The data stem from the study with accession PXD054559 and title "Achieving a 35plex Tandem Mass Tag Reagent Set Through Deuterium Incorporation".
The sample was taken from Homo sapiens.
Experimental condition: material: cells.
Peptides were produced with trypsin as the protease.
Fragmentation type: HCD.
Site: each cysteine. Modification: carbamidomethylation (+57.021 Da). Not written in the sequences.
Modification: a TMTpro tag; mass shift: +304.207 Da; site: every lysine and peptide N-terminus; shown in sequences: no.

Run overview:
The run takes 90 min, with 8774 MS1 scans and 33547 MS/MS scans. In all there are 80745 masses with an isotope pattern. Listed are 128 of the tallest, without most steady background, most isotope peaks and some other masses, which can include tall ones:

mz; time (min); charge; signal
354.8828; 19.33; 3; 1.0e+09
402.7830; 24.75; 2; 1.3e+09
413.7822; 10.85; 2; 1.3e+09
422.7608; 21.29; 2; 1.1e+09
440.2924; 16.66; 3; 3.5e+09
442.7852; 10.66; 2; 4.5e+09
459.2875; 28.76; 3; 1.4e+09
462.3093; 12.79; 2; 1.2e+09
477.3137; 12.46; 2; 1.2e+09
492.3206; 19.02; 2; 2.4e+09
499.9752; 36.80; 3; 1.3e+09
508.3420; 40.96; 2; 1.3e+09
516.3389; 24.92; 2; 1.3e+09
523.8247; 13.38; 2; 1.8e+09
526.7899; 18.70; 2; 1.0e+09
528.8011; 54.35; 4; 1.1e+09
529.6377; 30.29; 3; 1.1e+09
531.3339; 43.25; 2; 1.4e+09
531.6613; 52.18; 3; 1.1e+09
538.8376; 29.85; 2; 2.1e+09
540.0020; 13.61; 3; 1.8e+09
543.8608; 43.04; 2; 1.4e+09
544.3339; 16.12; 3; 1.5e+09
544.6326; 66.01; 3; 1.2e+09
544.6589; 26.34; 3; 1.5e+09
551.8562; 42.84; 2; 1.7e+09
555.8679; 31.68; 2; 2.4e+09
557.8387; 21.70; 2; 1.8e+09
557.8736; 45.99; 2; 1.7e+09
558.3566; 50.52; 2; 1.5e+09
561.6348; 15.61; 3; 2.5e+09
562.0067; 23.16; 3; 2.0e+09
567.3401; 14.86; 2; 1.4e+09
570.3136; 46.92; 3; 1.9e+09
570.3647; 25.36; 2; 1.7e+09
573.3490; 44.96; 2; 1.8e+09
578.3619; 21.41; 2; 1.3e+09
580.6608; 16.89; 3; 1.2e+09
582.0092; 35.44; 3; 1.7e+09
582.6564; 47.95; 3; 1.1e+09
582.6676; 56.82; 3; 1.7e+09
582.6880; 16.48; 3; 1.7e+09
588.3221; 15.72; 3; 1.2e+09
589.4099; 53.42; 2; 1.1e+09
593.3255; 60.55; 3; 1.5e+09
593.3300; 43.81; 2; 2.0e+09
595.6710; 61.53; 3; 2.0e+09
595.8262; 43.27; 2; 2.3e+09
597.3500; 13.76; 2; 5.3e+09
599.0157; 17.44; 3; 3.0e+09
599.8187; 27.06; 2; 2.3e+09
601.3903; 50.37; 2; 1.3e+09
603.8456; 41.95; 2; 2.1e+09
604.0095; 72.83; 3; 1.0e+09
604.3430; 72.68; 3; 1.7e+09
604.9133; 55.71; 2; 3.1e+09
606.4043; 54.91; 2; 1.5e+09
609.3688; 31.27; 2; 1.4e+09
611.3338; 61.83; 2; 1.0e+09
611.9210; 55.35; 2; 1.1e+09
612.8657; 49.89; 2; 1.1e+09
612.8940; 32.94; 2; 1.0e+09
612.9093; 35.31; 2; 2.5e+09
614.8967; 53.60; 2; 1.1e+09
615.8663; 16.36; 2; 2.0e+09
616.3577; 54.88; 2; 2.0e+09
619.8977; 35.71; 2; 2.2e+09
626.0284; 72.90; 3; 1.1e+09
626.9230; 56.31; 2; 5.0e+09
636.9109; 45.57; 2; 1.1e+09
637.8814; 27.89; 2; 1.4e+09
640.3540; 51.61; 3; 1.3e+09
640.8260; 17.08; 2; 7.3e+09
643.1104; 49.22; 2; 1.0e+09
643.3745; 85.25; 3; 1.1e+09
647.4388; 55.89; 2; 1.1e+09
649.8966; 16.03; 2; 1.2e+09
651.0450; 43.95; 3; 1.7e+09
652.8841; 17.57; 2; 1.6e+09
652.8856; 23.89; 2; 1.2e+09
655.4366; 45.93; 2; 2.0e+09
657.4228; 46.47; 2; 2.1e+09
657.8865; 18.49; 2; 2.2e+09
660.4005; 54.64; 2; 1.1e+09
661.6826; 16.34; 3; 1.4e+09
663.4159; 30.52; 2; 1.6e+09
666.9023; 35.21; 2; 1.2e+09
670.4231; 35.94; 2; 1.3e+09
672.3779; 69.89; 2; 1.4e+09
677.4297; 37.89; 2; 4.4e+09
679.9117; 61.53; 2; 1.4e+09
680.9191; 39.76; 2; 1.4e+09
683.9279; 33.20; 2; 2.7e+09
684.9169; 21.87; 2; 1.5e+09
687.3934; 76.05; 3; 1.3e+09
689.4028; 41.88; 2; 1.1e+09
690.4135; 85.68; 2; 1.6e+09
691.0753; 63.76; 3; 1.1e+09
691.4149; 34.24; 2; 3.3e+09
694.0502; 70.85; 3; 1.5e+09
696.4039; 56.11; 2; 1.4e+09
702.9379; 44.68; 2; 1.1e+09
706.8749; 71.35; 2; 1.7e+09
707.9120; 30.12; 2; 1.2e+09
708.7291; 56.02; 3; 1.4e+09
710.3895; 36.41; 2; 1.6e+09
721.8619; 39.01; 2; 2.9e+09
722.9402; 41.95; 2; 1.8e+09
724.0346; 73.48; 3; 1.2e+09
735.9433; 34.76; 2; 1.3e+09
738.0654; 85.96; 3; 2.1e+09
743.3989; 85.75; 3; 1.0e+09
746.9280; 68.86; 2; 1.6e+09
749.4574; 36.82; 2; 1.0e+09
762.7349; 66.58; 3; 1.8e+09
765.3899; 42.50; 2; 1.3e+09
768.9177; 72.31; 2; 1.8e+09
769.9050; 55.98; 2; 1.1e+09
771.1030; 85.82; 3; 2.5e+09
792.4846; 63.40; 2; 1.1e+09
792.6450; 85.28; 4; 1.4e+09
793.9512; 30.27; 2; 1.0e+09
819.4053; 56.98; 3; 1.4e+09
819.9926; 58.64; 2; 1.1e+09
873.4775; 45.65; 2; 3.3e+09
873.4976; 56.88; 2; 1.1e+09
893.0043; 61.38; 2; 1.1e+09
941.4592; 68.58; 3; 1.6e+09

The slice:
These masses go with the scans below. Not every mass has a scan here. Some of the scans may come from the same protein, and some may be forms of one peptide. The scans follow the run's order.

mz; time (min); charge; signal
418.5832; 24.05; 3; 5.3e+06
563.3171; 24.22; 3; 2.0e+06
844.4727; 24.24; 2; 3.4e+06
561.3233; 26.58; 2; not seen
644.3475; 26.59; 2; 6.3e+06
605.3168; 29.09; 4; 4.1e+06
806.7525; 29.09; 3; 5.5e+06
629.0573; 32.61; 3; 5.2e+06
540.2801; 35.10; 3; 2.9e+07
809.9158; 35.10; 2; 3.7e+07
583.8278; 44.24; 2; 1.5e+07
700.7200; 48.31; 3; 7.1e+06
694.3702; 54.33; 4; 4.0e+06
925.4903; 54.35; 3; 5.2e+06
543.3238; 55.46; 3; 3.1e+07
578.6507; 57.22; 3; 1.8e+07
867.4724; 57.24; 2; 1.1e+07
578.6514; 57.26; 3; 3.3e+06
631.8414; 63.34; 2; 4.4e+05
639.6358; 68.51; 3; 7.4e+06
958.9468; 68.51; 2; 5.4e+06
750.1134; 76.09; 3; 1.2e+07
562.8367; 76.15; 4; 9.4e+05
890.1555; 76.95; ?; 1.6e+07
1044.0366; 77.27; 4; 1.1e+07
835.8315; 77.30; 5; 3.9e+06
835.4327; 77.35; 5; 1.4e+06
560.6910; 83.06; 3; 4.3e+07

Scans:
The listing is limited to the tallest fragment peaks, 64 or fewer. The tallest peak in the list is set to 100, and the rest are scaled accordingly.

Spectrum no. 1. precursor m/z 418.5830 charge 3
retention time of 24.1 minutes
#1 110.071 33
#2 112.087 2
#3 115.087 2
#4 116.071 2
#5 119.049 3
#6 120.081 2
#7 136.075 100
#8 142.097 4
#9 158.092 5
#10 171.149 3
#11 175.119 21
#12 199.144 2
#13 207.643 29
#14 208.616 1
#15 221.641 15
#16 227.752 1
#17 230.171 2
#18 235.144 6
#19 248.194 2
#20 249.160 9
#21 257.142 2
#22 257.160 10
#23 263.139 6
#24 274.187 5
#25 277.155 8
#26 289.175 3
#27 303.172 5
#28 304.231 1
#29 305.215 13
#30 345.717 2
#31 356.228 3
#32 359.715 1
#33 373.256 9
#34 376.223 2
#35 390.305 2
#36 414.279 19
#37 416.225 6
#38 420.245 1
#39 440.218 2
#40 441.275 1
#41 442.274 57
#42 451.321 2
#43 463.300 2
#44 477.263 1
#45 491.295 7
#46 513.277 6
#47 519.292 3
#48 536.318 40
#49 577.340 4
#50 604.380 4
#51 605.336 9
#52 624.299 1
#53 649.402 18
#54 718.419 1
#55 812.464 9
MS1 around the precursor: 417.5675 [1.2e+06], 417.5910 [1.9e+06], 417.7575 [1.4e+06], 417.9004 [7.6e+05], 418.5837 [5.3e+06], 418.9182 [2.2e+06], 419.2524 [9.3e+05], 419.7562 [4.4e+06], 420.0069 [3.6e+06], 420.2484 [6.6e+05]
Possible peptides: {"HYIYVVR": "99%"}
Source protein: Phosphatidylinositol 4-phosphate 3-kinase C2 domain-containing subunit alpha (PIK3C2A, O00443)
Fragment matches: 110.071 (H immonium); 112.087 (R-NH3 immonium); 136.075 (Y immonium); 158.092 (y(1)-NH3); 171.149 (int VV-CO); 175.119 (y(1)); 199.144 (int VV); 221.641 (b(1)++); 235.144 (int YV-CO); 249.160 (int YI-CO); 257.160 (y(2)-NH3); 263.139 (int YV); 274.187 (y(2)); 277.155 (int YI); 303.172 (b(2)++); 305.215 (cleaved tag); 356.228 (y(3)-NH3); 359.715 (b(3)++); 373.256 (y(3)); 376.223 (int IYV); 414.279 (a(1)); 440.218 (int YIY); 442.274 (b(1)); 519.292 (y(4)-NH3); 536.318 (y(4)); 577.340 (a(2)); 605.336 (b(2)); 649.402 (y(5)); 718.419 (b(3)); 812.464 (y(6))

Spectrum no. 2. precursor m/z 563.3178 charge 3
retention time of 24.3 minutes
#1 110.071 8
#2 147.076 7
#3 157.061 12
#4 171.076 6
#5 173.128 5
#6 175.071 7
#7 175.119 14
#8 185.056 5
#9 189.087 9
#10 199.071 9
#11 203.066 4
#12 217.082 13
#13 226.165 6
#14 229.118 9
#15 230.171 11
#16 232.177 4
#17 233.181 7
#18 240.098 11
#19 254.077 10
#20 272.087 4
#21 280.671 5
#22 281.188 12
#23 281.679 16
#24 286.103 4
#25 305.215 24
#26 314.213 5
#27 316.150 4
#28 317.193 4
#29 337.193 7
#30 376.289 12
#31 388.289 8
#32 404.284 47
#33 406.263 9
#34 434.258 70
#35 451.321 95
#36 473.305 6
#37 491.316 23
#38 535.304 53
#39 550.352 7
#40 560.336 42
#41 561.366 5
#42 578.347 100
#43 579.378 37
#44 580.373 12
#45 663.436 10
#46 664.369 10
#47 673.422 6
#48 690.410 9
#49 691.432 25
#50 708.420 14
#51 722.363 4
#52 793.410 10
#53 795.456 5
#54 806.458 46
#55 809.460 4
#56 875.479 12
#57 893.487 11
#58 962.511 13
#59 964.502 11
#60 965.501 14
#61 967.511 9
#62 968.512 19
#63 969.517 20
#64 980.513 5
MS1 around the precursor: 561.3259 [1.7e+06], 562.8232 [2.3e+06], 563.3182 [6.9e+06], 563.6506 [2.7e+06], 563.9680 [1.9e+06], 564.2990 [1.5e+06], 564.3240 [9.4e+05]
Possible peptides: {"VSSIDSSEQK": "99%"}
Source protein: Rho GTPase-activating protein 12 (ARHGAP12, Q8IWW6)
Fragment matches: 147.076 (int SS-CO); 157.061 (int SS-H2O); 175.071 (int SS); 185.056 (int DS-H2O); 189.087 (int SE-CO); 199.071 (int SE-H2O); 203.066 (int DS); 217.082 (int SE); 226.165 (y(1)++); 229.118 (int ID); 281.679 (y(2)-NH3++); 305.215 (cleaved tag); 316.150 (int SID); 376.289 (a(1)); 404.284 (b(1)); 451.321 (y(1)); 473.305 (b(2)-H2O); 491.316 (b(2)); 550.352 (a(3)); 560.336 (b(3)-H2O); 561.366 (y(2)-H2O); 578.347 (b(3)); 579.378 (y(2)); 663.436 (a(4)); 673.422 (b(4)-H2O); 690.410 (y(3)-H2O); 691.432 (b(4)); 708.420 (y(3)); 795.456 (y(4)); 806.458 (b(5)); 875.479 (b(6)-H2O); 893.487 (b(6)); 962.511 (b(7)-H2O); 980.513 (b(7))

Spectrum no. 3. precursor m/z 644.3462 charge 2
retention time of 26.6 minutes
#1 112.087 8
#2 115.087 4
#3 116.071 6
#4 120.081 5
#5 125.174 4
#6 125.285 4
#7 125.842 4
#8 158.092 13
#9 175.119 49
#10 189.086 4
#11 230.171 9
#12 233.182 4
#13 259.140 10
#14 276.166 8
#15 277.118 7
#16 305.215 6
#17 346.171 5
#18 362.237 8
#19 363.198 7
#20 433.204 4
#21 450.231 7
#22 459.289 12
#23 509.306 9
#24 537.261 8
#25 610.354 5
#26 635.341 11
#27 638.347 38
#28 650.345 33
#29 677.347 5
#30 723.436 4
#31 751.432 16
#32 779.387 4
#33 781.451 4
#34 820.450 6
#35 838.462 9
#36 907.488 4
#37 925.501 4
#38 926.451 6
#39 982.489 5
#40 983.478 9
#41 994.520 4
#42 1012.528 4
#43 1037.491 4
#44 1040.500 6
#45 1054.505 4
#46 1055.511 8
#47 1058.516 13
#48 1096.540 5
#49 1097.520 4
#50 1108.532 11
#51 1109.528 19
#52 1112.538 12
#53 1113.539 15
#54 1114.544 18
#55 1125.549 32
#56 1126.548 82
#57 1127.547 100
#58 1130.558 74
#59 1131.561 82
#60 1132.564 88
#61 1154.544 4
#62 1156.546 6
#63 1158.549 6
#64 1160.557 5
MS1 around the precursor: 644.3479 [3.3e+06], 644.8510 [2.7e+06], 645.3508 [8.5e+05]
Possible peptides: {"GFELSSSTR": "99%"}
Source protein: Phosphatidylinositol 4-phosphate 3-kinase C2 domain-containing subunit alpha (PIK3C2A, O00443)
Fragment matches: 112.087 (R-NH3 immonium); 120.081 (F immonium); 158.092 (y(1)-NH3); 175.119 (y(1)); 259.140 (y(2)-NH3); 276.166 (y(2)); 305.215 (cleaved tag); 346.171 (y(3)-NH3); 362.237 (b(1)); 363.198 (y(3)); 433.204 (y(4)-NH3); 450.231 (y(4)); 509.306 (b(2)); 537.261 (y(5)); 610.354 (a(3)); 635.341 (prec-H2O++); 638.347 (b(3)); 650.345 (y(6)); 723.436 (a(4)); 751.432 (b(4)); 779.387 (y(7)); 820.450 (b(5)-H2O); 838.462 (b(5)); 907.488 (b(6)-H2O); 925.501 (b(6)); 926.451 (y(8)); 994.520 (b(7)-H2O); 1012.528 (b(7))

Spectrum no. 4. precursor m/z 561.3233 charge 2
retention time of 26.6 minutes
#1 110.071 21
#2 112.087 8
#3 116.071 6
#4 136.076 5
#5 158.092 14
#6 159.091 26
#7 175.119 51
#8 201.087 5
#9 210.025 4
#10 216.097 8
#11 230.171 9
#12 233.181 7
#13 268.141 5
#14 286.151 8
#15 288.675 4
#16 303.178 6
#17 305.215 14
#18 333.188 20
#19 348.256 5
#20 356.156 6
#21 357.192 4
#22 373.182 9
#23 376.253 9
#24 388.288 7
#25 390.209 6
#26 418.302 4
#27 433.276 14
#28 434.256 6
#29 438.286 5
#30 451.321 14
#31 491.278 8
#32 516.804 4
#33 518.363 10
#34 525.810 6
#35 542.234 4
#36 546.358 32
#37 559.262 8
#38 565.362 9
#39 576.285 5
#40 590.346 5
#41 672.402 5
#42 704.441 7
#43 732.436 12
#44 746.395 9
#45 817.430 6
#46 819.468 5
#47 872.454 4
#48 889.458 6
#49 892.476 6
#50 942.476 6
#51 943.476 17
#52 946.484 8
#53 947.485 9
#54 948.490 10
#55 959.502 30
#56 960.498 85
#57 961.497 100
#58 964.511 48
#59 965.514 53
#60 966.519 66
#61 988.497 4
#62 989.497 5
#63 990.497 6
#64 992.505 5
Possible peptides: {"AGLWSQR": "99%"}
Source protein: E1A-binding protein p400 (EP400, Q96L91)
Fragment matches: 112.087 (R-NH3 immonium); 158.092 (y(1)-NH3); 159.091 (W immonium); 175.119 (y(1)); 286.151 (y(2)-NH3); 303.178 (y(2)); 305.215 (cleaved tag); 348.256 (a(1)); 357.192 (int GLW); 373.182 (y(3)-NH3); 376.253 (b(1)); 390.209 (y(3)); 433.276 (b(2)); 518.363 (a(3)); 546.358 (b(3)); 559.262 (y(4)-NH3); 576.285 (y(4)); 704.441 (a(4)); 732.436 (b(4)); 746.395 (y(6)); 819.468 (b(5))

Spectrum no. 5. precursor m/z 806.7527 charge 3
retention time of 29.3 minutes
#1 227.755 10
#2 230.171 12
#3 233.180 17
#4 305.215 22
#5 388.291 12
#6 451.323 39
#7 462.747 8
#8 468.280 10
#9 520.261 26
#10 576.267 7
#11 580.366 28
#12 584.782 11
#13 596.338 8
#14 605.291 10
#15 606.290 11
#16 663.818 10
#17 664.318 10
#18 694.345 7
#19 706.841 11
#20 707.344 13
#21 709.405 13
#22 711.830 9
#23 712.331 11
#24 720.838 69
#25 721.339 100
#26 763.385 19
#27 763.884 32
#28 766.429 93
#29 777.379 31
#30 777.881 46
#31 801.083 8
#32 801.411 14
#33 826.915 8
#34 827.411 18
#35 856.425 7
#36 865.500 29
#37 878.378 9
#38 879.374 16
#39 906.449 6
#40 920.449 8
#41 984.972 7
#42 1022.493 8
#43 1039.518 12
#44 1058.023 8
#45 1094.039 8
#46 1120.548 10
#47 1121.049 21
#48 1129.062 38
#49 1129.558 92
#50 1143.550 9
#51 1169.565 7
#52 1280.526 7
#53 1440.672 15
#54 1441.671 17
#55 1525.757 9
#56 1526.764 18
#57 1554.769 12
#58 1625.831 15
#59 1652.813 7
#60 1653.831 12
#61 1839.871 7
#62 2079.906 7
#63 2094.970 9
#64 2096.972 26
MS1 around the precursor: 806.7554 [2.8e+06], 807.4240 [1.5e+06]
Possible peptides: {"YQGRDDEASNLVGEEK": "99%"}
Source protein: Rho GTPase-activating protein 18 (ARHGAP18, Q8N392)
Fragment matches: 305.215 (cleaved tag); 451.323 (y(1)); 462.747 (b(5)++); 468.280 (b(1)); 520.261 (b(6)++); 576.267 (b(7)-NH3++); 580.366 (y(2)); 584.782 (b(7)++); 596.338 (b(2)); 663.818 (b(9)++); 664.318 (b(9)++ iso1); 709.405 (y(3)); 711.830 (b(10)-H2O++); 712.331 (b(10)-NH3++); 720.838 (b(10)++); 721.339 (b(10)++ iso1); 766.429 (y(4)); 777.379 (b(11)++); 777.881 (b(11)++ iso1); 801.083 (prec-NH3+++); 801.411 (prec-NH3+++ iso1); 826.915 (b(12)++); 865.500 (y(5)); 1022.493 (b(6)-NH3); 1039.518 (b(6)); 1440.672 (b(10)); 1441.671 (b(10) iso1); 1652.813 (b(12))

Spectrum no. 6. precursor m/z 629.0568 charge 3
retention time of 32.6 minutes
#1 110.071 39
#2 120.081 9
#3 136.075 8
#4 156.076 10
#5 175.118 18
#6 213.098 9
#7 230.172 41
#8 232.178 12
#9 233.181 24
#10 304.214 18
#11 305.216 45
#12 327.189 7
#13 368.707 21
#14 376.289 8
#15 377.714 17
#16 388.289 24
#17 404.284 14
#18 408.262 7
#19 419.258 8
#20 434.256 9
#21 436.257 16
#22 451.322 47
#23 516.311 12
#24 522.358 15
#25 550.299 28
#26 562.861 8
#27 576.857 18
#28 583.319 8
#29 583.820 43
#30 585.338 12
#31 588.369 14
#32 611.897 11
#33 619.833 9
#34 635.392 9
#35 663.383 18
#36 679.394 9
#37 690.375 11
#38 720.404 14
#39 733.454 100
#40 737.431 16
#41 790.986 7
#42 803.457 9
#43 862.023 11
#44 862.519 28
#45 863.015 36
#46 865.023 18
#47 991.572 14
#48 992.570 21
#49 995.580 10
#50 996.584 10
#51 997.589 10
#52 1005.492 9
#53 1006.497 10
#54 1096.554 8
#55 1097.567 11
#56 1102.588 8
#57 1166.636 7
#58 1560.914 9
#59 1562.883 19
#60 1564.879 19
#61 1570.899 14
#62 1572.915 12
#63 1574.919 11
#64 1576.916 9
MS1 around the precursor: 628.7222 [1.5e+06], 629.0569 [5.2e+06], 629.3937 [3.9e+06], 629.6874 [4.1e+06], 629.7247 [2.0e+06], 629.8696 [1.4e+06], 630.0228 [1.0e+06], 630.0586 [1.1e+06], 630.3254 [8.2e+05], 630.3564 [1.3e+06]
Possible peptides: {"MNIGKPNAK": "99%"}
Source protein: E1A-binding protein p400 (EP400, Q96L91)
Fragment matches: 305.216 (cleaved tag); 408.262 (a(1)); 436.257 (b(1)); 451.322 (y(1)); 522.358 (y(2)); 550.299 (b(2)); 576.857 (b(5)++); 611.897 (y(6)++); 635.392 (a(3)); 663.383 (b(3)); 720.404 (b(4)); 733.454 (y(4))

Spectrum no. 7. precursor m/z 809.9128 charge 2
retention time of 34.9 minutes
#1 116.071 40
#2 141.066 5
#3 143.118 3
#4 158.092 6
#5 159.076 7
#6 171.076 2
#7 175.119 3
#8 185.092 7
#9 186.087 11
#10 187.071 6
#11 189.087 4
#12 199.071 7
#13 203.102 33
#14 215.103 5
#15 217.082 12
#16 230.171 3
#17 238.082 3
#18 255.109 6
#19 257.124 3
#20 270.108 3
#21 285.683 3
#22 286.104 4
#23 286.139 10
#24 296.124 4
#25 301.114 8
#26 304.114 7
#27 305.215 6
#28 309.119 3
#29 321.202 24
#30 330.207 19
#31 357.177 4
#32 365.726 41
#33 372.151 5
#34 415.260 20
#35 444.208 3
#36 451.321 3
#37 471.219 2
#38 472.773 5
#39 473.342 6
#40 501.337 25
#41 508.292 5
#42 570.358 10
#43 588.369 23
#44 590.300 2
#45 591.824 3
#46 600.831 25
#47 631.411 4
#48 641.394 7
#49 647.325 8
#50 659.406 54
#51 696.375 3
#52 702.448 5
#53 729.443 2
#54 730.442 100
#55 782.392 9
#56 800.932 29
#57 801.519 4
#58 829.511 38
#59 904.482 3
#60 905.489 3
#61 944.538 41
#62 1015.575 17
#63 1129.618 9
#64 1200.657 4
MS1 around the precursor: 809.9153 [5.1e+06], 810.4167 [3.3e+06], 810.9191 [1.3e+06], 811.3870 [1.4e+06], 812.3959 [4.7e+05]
Possible peptides: {"PVSAAVDANASESP": "99%"}
Source protein: Golgi reassembly-stacking protein 2 (GORASP2, Q9H8Y8)
Fragment matches: 116.071 (y(1)); 141.066 (int SA-H2O); 158.092 (int AN-CO); 159.076 (int SA); 185.092 (y(2)-H2O); 186.087 (int AN); 187.071 (int DA); 189.087 (int SE-CO); 199.071 (int SE-H2O); 203.102 (y(2)); 215.103 (int VD); 217.082 (int SE); 257.124 (int ANA); 286.104 (int SES-H2O); 286.139 (int AVD); 301.114 (int DAN); 304.114 (int SES); 305.215 (cleaved tag); 357.177 (int AAVD); 372.151 (int DANA); 473.342 (a(2)); 501.337 (b(2)); 570.358 (b(3)-H2O); 588.369 (b(3)); 631.411 (a(4)); 641.394 (b(4)-H2O); 659.406 (b(4)); 702.448 (a(5)); 730.442 (b(5)); 801.519 (a(6)); 829.511 (b(6)); 944.538 (b(7)); 1015.575 (b(8)); 1129.618 (b(9)); 1200.657 (b(10))

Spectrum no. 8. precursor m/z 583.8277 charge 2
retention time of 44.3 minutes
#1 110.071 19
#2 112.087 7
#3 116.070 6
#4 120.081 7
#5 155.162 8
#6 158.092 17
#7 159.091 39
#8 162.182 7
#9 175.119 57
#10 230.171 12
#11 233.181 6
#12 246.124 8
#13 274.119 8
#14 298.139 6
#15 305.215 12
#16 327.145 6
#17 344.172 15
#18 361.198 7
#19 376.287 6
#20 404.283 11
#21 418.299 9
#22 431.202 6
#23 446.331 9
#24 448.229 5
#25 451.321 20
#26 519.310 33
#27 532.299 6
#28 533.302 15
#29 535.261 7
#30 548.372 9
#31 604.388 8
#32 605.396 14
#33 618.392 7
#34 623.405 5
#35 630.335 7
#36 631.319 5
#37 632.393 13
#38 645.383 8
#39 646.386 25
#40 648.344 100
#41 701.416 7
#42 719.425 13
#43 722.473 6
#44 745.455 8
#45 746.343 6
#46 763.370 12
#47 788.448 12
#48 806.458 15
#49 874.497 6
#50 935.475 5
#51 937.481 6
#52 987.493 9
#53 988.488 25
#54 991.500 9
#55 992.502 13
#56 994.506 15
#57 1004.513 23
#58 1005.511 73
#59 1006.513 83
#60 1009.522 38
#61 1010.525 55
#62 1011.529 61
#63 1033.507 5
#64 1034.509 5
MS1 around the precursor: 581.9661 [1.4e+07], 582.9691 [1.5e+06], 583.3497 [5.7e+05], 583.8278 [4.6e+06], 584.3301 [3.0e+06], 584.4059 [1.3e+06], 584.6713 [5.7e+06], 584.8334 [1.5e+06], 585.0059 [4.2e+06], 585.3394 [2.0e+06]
Possible peptides: {"VDLSSWR": "99%"}
Source protein: Guanine nucleotide-binding protein-like 1 (GNL1, P36915)
Fragment matches: 112.087 (R-NH3 immonium); 158.092 (y(1)-NH3); 159.091 (W immonium); 175.119 (y(1)); 305.215 (cleaved tag); 344.172 (y(2)-NH3); 361.198 (y(2)); 376.287 (a(1)); 404.283 (b(1)); 431.202 (y(3)-NH3); 448.229 (y(3)); 519.310 (b(2)); 535.261 (y(4)); 630.335 (y(5)-H2O); 631.319 (y(5)-NH3); 632.393 (b(3)); 648.344 (y(5)); 701.416 (b(4)-H2O); 719.425 (b(4)); 746.343 (y(6)-NH3); 763.370 (y(6)); 788.448 (b(5)-H2O); 806.458 (b(5))

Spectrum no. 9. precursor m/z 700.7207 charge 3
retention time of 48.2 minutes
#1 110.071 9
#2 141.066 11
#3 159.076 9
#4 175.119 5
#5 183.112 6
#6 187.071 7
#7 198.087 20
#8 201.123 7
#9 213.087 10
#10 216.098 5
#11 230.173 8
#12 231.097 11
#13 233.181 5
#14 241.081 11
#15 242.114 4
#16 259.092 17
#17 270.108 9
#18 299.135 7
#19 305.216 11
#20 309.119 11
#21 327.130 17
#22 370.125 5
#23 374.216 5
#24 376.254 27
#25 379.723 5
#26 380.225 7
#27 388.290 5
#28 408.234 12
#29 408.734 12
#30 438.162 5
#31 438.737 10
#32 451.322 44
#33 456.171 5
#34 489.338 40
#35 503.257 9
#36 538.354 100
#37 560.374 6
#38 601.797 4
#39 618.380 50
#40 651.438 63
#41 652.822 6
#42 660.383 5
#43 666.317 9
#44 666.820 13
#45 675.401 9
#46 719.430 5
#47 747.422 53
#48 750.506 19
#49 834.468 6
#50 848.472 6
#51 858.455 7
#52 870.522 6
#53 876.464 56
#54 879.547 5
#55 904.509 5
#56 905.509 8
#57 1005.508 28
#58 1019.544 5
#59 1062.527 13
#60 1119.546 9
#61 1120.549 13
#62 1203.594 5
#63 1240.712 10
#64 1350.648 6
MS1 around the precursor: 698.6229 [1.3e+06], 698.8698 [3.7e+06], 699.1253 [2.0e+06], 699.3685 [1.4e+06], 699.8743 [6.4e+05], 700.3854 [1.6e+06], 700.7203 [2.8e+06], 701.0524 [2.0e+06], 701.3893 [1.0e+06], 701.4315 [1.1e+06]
Possible peptides: {"ALEEEEGGTEVLSK selected as M+1": "99%"}
Source protein: tRNA-dihydrouridine(16/17) synthase [NAD(P)(+)]-like (DUS1L, Q6P1R4)
Fragment matches: 141.066 (int GT-H2O); 159.076 (int GT); 183.112 (int LS-H2O); 187.071 (int EG); 198.087 (int GGT-H2O); 201.123 (int LS); 213.087 (int TE-H2O); 216.098 (int GGT); 231.097 (int TE); 241.081 (int EE-H2O); 259.092 (int EE); 305.216 (cleaved tag); 376.254 (b(1)); 451.322 (y(1)); 489.338 (b(2)); 538.354 (y(2)); 618.380 (b(3)); 651.438 (y(3)); 719.430 (a(4)); 747.422 (b(4)); 750.506 (y(4)); 848.472 (a(5)); 858.455 (b(5)-H2O); 876.464 (b(5)); 879.547 (y(5)); 1005.508 (b(6)); 1062.527 (b(7)); 1119.546 (b(8)); 1120.549 (b(8) iso1)

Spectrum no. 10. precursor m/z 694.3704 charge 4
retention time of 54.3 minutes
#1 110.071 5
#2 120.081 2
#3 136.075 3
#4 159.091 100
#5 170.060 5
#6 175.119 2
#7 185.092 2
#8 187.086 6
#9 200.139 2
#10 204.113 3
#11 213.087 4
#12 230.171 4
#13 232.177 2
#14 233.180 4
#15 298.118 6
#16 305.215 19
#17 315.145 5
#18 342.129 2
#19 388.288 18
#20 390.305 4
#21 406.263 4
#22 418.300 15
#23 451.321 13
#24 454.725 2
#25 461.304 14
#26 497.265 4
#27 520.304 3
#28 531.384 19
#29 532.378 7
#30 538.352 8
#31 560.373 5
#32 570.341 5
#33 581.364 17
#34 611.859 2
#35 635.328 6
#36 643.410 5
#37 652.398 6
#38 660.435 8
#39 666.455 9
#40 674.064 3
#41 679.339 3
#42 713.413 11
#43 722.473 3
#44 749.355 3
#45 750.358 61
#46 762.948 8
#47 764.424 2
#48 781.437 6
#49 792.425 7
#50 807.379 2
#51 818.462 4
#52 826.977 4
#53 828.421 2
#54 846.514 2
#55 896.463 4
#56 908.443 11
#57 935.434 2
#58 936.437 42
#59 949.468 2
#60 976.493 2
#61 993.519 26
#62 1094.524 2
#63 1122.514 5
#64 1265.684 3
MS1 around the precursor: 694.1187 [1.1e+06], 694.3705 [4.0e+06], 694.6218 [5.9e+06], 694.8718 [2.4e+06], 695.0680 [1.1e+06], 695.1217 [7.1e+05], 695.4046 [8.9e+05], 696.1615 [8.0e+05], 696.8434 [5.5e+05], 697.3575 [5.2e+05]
Possible peptides: {"TNDDWWQVKPDENSK": "99%"}
Source protein: Rho GTPase-activating protein 12 (ARHGAP12, Q8IWW6)
Fragment matches: 159.091 (W immonium); 185.092 (int PD-CO); 213.087 (int PD); 305.215 (cleaved tag); 315.145 (int WQ); 342.129 (int PDE); 406.263 (b(1)); 451.321 (y(1)); 497.265 (y(6)++); 520.304 (b(2)); 532.378 (int VK); 538.352 (y(2)); 635.328 (b(3)); 652.398 (y(3)); 660.435 (int QVK); 713.413 (y(7)++); 750.358 (b(4)); 762.948 (y(8)++); 781.437 (y(4)); 818.462 (y(9)-NH3++); 826.977 (y(9)++); 846.514 (int WQVK); 896.463 (y(5)); 908.443 (a(5)); 936.437 (b(5)); 976.493 (y(6)-NH3); 993.519 (y(6)); 1094.524 (a(6)); 1122.514 (b(6))

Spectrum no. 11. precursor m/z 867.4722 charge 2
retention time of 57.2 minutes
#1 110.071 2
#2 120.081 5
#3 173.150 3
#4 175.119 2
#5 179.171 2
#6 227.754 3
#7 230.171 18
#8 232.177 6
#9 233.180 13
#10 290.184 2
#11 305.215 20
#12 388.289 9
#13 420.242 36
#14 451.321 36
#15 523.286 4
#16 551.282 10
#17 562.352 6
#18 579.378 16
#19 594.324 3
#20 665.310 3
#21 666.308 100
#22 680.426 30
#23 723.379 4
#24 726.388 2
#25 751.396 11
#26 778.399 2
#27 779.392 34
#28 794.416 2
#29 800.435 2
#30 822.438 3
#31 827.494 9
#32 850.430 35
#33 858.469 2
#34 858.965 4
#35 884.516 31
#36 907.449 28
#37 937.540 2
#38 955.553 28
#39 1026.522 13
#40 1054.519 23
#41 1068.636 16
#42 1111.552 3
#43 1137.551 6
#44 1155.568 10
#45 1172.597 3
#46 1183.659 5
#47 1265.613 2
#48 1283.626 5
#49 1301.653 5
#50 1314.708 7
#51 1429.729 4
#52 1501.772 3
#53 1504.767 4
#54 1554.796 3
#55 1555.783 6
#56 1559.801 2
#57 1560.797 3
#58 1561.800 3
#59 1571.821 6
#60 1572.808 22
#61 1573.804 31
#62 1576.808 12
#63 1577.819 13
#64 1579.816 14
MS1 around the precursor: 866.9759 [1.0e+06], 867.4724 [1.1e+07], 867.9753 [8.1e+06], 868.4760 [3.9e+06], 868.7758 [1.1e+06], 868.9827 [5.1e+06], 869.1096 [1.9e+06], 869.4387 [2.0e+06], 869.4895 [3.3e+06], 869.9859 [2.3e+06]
Possible peptides: {"DMDIAGFTQK": "99%"}
Source protein: Unconventional myosin-XVIIIa (MYO18A, Q92614)
Fragment matches: 120.081 (F immonium); 305.215 (cleaved tag); 420.242 (b(1)); 451.321 (y(1)); 523.286 (a(2)); 551.282 (b(2)); 562.352 (y(2)-NH3); 579.378 (y(2)); 666.308 (b(3)); 680.426 (y(3)); 751.396 (a(4)); 779.392 (b(4)); 822.438 (a(5)); 827.494 (y(4)); 850.430 (b(5)); 858.469 (prec-H2O++); 858.965 (prec-NH3++); 884.516 (y(5)); 907.449 (b(6)); 937.540 (y(6)-H2O); 955.553 (y(6)); 1026.522 (a(7)); 1054.519 (b(7)); 1068.636 (y(7)); 1137.551 (b(8)-H2O); 1155.568 (b(8)); 1183.659 (y(8)); 1265.613 (b(9)-H2O); 1283.626 (b(9)); 1314.708 (y(9))

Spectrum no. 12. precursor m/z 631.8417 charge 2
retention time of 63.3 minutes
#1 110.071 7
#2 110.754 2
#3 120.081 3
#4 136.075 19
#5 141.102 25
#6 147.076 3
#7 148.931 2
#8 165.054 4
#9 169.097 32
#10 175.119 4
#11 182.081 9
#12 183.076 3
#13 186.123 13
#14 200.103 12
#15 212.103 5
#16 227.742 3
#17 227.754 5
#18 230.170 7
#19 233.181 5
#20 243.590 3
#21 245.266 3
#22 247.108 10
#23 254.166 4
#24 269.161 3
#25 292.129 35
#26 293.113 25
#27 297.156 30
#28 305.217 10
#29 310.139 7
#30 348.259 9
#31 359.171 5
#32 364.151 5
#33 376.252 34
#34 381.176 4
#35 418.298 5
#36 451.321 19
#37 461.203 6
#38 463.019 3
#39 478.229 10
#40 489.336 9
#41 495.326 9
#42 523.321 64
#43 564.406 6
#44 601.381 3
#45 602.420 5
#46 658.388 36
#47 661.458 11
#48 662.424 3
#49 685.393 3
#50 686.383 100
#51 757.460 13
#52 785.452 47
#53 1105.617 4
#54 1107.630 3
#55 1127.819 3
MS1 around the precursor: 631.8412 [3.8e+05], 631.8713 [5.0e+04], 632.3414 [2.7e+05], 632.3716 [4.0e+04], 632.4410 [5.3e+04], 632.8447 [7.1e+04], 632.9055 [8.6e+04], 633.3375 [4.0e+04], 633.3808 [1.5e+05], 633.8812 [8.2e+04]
Possible peptides: {"AFYVPAQY": "99%"}
Source protein: Rho GTPase-activating protein 12 (ARHGAP12, Q8IWW6)
Fragment matches: 120.081 (F immonium); 136.075 (Y immonium); 141.102 (int PA-CO); 169.097 (int PA); 182.081 (y(1)); 200.103 (int AQ); 292.129 (y(2)-H2O); 293.113 (y(2)-NH3); 297.156 (int PAQ); 305.217 (cleaved tag); 310.139 (y(2)); 348.259 (a(1)); 364.151 (y(3)-NH3); 376.252 (b(1)); 381.176 (y(3)); 461.203 (y(4)-NH3); 478.229 (y(4)); 495.326 (a(2)); 523.321 (b(2)); 658.388 (a(3)); 686.383 (b(3)); 757.460 (a(4)); 785.452 (b(4))

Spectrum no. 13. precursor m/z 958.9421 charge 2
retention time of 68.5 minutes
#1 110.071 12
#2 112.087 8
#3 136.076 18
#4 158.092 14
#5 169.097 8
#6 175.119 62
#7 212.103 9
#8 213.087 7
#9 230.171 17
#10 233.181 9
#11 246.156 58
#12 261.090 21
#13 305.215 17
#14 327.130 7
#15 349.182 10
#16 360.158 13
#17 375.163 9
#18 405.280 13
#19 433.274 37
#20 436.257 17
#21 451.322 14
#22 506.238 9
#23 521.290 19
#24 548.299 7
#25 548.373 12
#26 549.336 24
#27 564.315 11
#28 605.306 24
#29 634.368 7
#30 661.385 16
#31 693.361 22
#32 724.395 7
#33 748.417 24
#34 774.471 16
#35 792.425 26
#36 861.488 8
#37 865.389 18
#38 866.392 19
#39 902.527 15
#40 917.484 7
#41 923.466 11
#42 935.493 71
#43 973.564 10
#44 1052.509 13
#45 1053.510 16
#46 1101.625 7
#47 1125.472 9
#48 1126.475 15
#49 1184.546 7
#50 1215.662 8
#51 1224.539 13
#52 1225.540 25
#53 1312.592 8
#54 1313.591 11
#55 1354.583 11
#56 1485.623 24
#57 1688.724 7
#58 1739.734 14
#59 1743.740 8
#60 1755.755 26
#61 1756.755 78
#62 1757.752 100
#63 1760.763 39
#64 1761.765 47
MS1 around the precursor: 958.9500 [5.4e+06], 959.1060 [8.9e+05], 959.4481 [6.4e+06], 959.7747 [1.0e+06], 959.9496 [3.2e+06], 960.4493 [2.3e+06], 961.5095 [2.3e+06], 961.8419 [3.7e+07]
Possible peptides: {"QMEVMEMEVMEAR": "90%"}
Source protein: Unconventional myosin-XVIIIa (MYO18A, Q92614)
Fragment matches: 112.087 (R-NH3 immonium); 158.092 (y(1)-NH3); 175.119 (y(1)); 246.156 (y(2)); 305.215 (cleaved tag); 360.158 (int MEV); 405.280 (a(1)); 433.274 (b(1)); 506.238 (y(4)); 564.315 (b(2)); 605.306 (y(5)); 693.361 (b(3)); 792.425 (b(4)); 865.389 (y(7)); 866.392 (y(7) iso1); 923.466 (b(5)); 1052.509 (b(6)); 1053.510 (b(6) iso1); 1125.472 (y(9)); 1224.539 (y(10)); 1312.592 (b(8)); 1313.591 (b(8) iso1)

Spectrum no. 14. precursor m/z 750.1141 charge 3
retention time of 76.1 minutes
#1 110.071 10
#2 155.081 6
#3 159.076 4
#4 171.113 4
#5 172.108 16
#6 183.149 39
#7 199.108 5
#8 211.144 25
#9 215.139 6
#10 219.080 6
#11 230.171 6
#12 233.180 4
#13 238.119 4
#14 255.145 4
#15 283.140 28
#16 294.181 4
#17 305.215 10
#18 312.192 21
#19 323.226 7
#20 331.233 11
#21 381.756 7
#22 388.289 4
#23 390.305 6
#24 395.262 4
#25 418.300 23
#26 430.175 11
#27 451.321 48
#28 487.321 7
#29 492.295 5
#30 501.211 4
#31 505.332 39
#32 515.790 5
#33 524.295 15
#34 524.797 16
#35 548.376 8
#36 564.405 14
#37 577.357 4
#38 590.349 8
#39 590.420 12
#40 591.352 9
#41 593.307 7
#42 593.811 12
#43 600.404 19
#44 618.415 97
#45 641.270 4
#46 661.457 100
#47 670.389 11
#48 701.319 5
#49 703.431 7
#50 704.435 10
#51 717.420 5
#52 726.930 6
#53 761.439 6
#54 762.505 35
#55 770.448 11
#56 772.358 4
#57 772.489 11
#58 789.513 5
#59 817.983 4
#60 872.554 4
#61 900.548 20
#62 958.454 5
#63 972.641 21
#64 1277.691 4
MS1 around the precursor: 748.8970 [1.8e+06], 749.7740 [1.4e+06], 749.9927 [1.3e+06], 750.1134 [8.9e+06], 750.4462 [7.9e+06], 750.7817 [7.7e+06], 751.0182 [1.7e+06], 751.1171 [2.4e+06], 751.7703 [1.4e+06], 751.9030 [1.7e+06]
Possible peptides: {"ISLPGQM(ox)AGTPITPLK": "99%"}
Source protein: Golgi reassembly-stacking protein 2 (GORASP2, Q9H8Y8)
Fragment matches: 155.081 (int PG); 159.076 (int GT); 171.113 (int TP-CO); 183.149 (int LP-CO); 199.108 (int TP); 211.144 (int LP); 215.139 (int IT); 219.080 (int M(ox)A); 283.140 (int PGQ); 294.181 (int TPI-H2O); 305.215 (cleaved tag); 312.192 (int TPI); 331.233 (y(3)++); 381.756 (y(4)++); 390.305 (a(1)); 418.300 (b(1)); 430.175 (int PGQM(ox)); 451.321 (y(1)); 487.321 (b(2)-H2O); 501.211 (int PGQM(ox)A); 505.332 (b(2)); 564.405 (y(2)); 590.420 (a(3)); 600.404 (b(3)-H2O); 618.415 (b(3)); 661.457 (y(3)); 762.505 (y(4)); 772.489 (b(5)); 872.554 (a(6)); 900.548 (b(6)); 972.641 (y(6))

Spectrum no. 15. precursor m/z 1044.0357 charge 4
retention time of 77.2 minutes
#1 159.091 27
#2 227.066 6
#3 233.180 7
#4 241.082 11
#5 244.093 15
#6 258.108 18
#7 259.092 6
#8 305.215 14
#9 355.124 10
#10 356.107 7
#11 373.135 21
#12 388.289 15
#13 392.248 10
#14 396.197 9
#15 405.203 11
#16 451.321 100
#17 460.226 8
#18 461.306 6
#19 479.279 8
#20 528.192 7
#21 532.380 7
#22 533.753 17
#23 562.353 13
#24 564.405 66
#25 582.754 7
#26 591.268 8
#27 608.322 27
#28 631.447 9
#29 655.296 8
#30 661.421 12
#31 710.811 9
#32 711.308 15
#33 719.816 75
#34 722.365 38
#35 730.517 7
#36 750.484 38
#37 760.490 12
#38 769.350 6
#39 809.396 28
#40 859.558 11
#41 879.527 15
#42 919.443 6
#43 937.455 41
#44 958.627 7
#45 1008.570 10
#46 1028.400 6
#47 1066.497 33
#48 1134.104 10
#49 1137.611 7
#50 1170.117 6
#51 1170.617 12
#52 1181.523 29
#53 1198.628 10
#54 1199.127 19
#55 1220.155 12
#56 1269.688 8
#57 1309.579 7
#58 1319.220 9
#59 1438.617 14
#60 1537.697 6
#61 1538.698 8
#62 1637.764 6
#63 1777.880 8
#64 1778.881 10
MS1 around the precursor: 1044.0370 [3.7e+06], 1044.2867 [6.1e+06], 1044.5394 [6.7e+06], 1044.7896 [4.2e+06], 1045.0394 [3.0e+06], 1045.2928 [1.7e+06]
Possible peptides: {"SSENSQEDQEVVVVKEPDEGELEEEWLK": "99%"}
Source protein: Rho GTPase-activating protein 18 (ARHGAP18, Q8N392)
Fragment matches: 159.091 (W immonium); 241.082 (int EE-H2O); 244.093 (int EN); 258.108 (int QE); 259.092 (int EE); 305.215 (cleaved tag); 355.124 (int QED-H2O); 373.135 (int QED); 392.248 (b(1)); 451.321 (y(1)); 479.279 (b(2)); 528.192 (int PDEGE); 532.380 (int VK); 562.353 (int KE); 564.405 (y(2)); 608.322 (b(3)); 631.447 (int VVK); 661.421 (int VKE); 722.365 (b(4)); 730.517 (int VVVK); 750.484 (y(3)); 760.490 (int VVKE); 809.396 (b(5)); 879.527 (y(4)); 919.443 (b(6)-H2O); 937.455 (b(6)); 1008.570 (y(5)); 1066.497 (b(7)); 1134.104 (b(15)++); 1137.611 (y(6)); 1170.117 (y(14)++); 1170.617 (y(14)++ iso1); 1181.523 (b(8)); 1198.628 (b(16)++); 1199.127 (b(16)++ iso1); 1309.579 (b(9)); 1438.617 (b(10)); 1537.697 (b(11)); 1538.698 (b(11) iso1); 1777.880 (y(12)); 1778.881 (y(12) iso1)

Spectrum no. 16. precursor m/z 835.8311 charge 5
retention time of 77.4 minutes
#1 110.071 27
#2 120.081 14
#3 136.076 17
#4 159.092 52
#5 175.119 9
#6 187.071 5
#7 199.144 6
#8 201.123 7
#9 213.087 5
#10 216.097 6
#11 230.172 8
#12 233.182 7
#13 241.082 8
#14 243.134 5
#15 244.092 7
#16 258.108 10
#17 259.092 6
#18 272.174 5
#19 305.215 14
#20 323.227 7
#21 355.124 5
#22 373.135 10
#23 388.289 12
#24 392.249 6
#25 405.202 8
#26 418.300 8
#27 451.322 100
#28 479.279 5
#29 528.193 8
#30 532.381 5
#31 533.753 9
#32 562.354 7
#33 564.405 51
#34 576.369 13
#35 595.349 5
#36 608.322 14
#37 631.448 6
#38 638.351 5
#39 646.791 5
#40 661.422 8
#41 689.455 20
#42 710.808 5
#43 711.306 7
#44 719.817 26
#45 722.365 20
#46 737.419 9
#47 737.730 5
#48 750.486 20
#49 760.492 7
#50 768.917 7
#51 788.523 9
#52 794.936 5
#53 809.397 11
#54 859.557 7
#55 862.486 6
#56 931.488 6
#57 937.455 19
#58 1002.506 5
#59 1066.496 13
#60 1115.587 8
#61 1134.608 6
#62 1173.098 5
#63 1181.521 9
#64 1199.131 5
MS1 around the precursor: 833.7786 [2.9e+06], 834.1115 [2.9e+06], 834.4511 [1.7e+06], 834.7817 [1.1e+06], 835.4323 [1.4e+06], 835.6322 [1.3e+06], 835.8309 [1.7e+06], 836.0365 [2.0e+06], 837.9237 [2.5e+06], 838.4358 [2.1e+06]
Possible peptides: {"SSENSQEDQEVVVVKEPDEGELEEEWLK selected as M+2": "90%"}
Source protein: Rho GTPase-activating protein 18 (ARHGAP18, Q8N392)
Fragment matches: 159.092 (W immonium); 187.071 (int EG); 199.144 (int VV); 213.087 (int PD); 216.097 (int SQ); 241.082 (int EE-H2O); 243.134 (int EL); 244.092 (int EN); 258.108 (int QE); 259.092 (int EE); 305.215 (cleaved tag); 355.124 (int QED-H2O); 373.135 (int QED); 392.249 (b(1)); 451.322 (y(1)); 479.279 (b(2)); 528.193 (int PDEGE); 532.381 (int VK); 562.354 (int KE); 564.405 (y(2)); 608.322 (b(3)); 631.448 (int VVK); 661.422 (int VKE); 722.365 (b(4)); 750.486 (y(3)); 760.492 (int VVKE); 809.397 (b(5)); 937.455 (b(6)); 1066.496 (b(7)); 1181.521 (b(8))

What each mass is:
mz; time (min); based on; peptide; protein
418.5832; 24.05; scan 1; HYIYVVR; PIK3C2A
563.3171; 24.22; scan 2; VSSIDSSEQK; ARHGAP12
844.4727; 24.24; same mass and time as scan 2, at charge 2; VSSIDSSEQK; ARHGAP12
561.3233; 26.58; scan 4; AGLWSQR; EP400
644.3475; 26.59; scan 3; GFELSSSTR; PIK3C2A
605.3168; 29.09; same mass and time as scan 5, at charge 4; YQGRDDEASNLVGEEK; ARHGAP18
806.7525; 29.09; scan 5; YQGRDDEASNLVGEEK; ARHGAP18
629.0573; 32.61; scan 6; MNIGKPNAK; EP400
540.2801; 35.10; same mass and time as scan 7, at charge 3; PVSAAVDANASESP; GORASP2
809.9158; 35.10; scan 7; PVSAAVDANASESP; GORASP2
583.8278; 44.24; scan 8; VDLSSWR; GNL1
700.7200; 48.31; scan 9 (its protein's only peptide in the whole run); ALEEEEGGTEVLSK selected as M+1; DUS1L (rests on one peptide)
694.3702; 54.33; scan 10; TNDDWWQVKPDENSK; ARHGAP12
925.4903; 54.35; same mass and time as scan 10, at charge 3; TNDDWWQVKPDENSK; ARHGAP12
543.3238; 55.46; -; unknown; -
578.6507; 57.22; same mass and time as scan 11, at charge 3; DMDIAGFTQK; MYO18A
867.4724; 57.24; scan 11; DMDIAGFTQK; MYO18A
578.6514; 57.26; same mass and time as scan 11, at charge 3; DMDIAGFTQK; MYO18A
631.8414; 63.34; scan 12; AFYVPAQY; ARHGAP12
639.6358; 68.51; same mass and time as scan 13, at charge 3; QMEVMEMEVMEAR; MYO18A
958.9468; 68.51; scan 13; QMEVMEMEVMEAR; MYO18A
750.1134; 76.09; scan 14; ISLPGQM(ox)AGTPITPLK; GORASP2
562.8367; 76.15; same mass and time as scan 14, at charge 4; ISLPGQM(ox)AGTPITPLK; GORASP2
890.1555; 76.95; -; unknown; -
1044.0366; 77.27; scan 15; SSENSQEDQEVVVVKEPDEGELEEEWLK; ARHGAP18
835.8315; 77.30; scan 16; SSENSQEDQEVVVVKEPDEGELEEEWLK selected as M+2; ARHGAP18
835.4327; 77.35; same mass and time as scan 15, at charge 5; SSENSQEDQEVVVVKEPDEGELEEEWLK; ARHGAP18
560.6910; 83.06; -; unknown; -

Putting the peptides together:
- Scans 1 and 3: 2 peptides of Phosphatidylinositol 4-phosphate 3-kinase C2 domain-containing subunit alpha (PIK3C2A, O00443). These scans cover residues 54-62 and 1441-1447 of its 1686 residues.
- Scans 2, 10 and 12: 3 peptides of Rho GTPase-activating protein 12 (ARHGAP12, Q8IWW6). These scans cover residues 46-68 and 615-624 of its 846 residues.
- Scans 4 and 6: 2 peptides of E1A-binding protein p400 (EP400, Q96L91). These scans cover residues 791-797 and 1047-1055 of its 3159 residues.
- Scans 5, 15 and 16: 2 peptides of Rho GTPase-activating protein 18 (ARHGAP18, Q8N392). These scans cover residues 88-115 and 201-216 of its 663 residues.
- Scans 7 and 14: 2 peptides of Golgi reassembly-stacking protein 2 (GORASP2, Q9H8Y8). These scans cover residues 213-228 and 439-452 of its 452 residues.
- Scans 11 and 13: 2 peptides of Unconventional myosin-XVIIIa (MYO18A, Q92614). These scans cover residues 1339-1351 and 1506-1515 of its 2054 residues.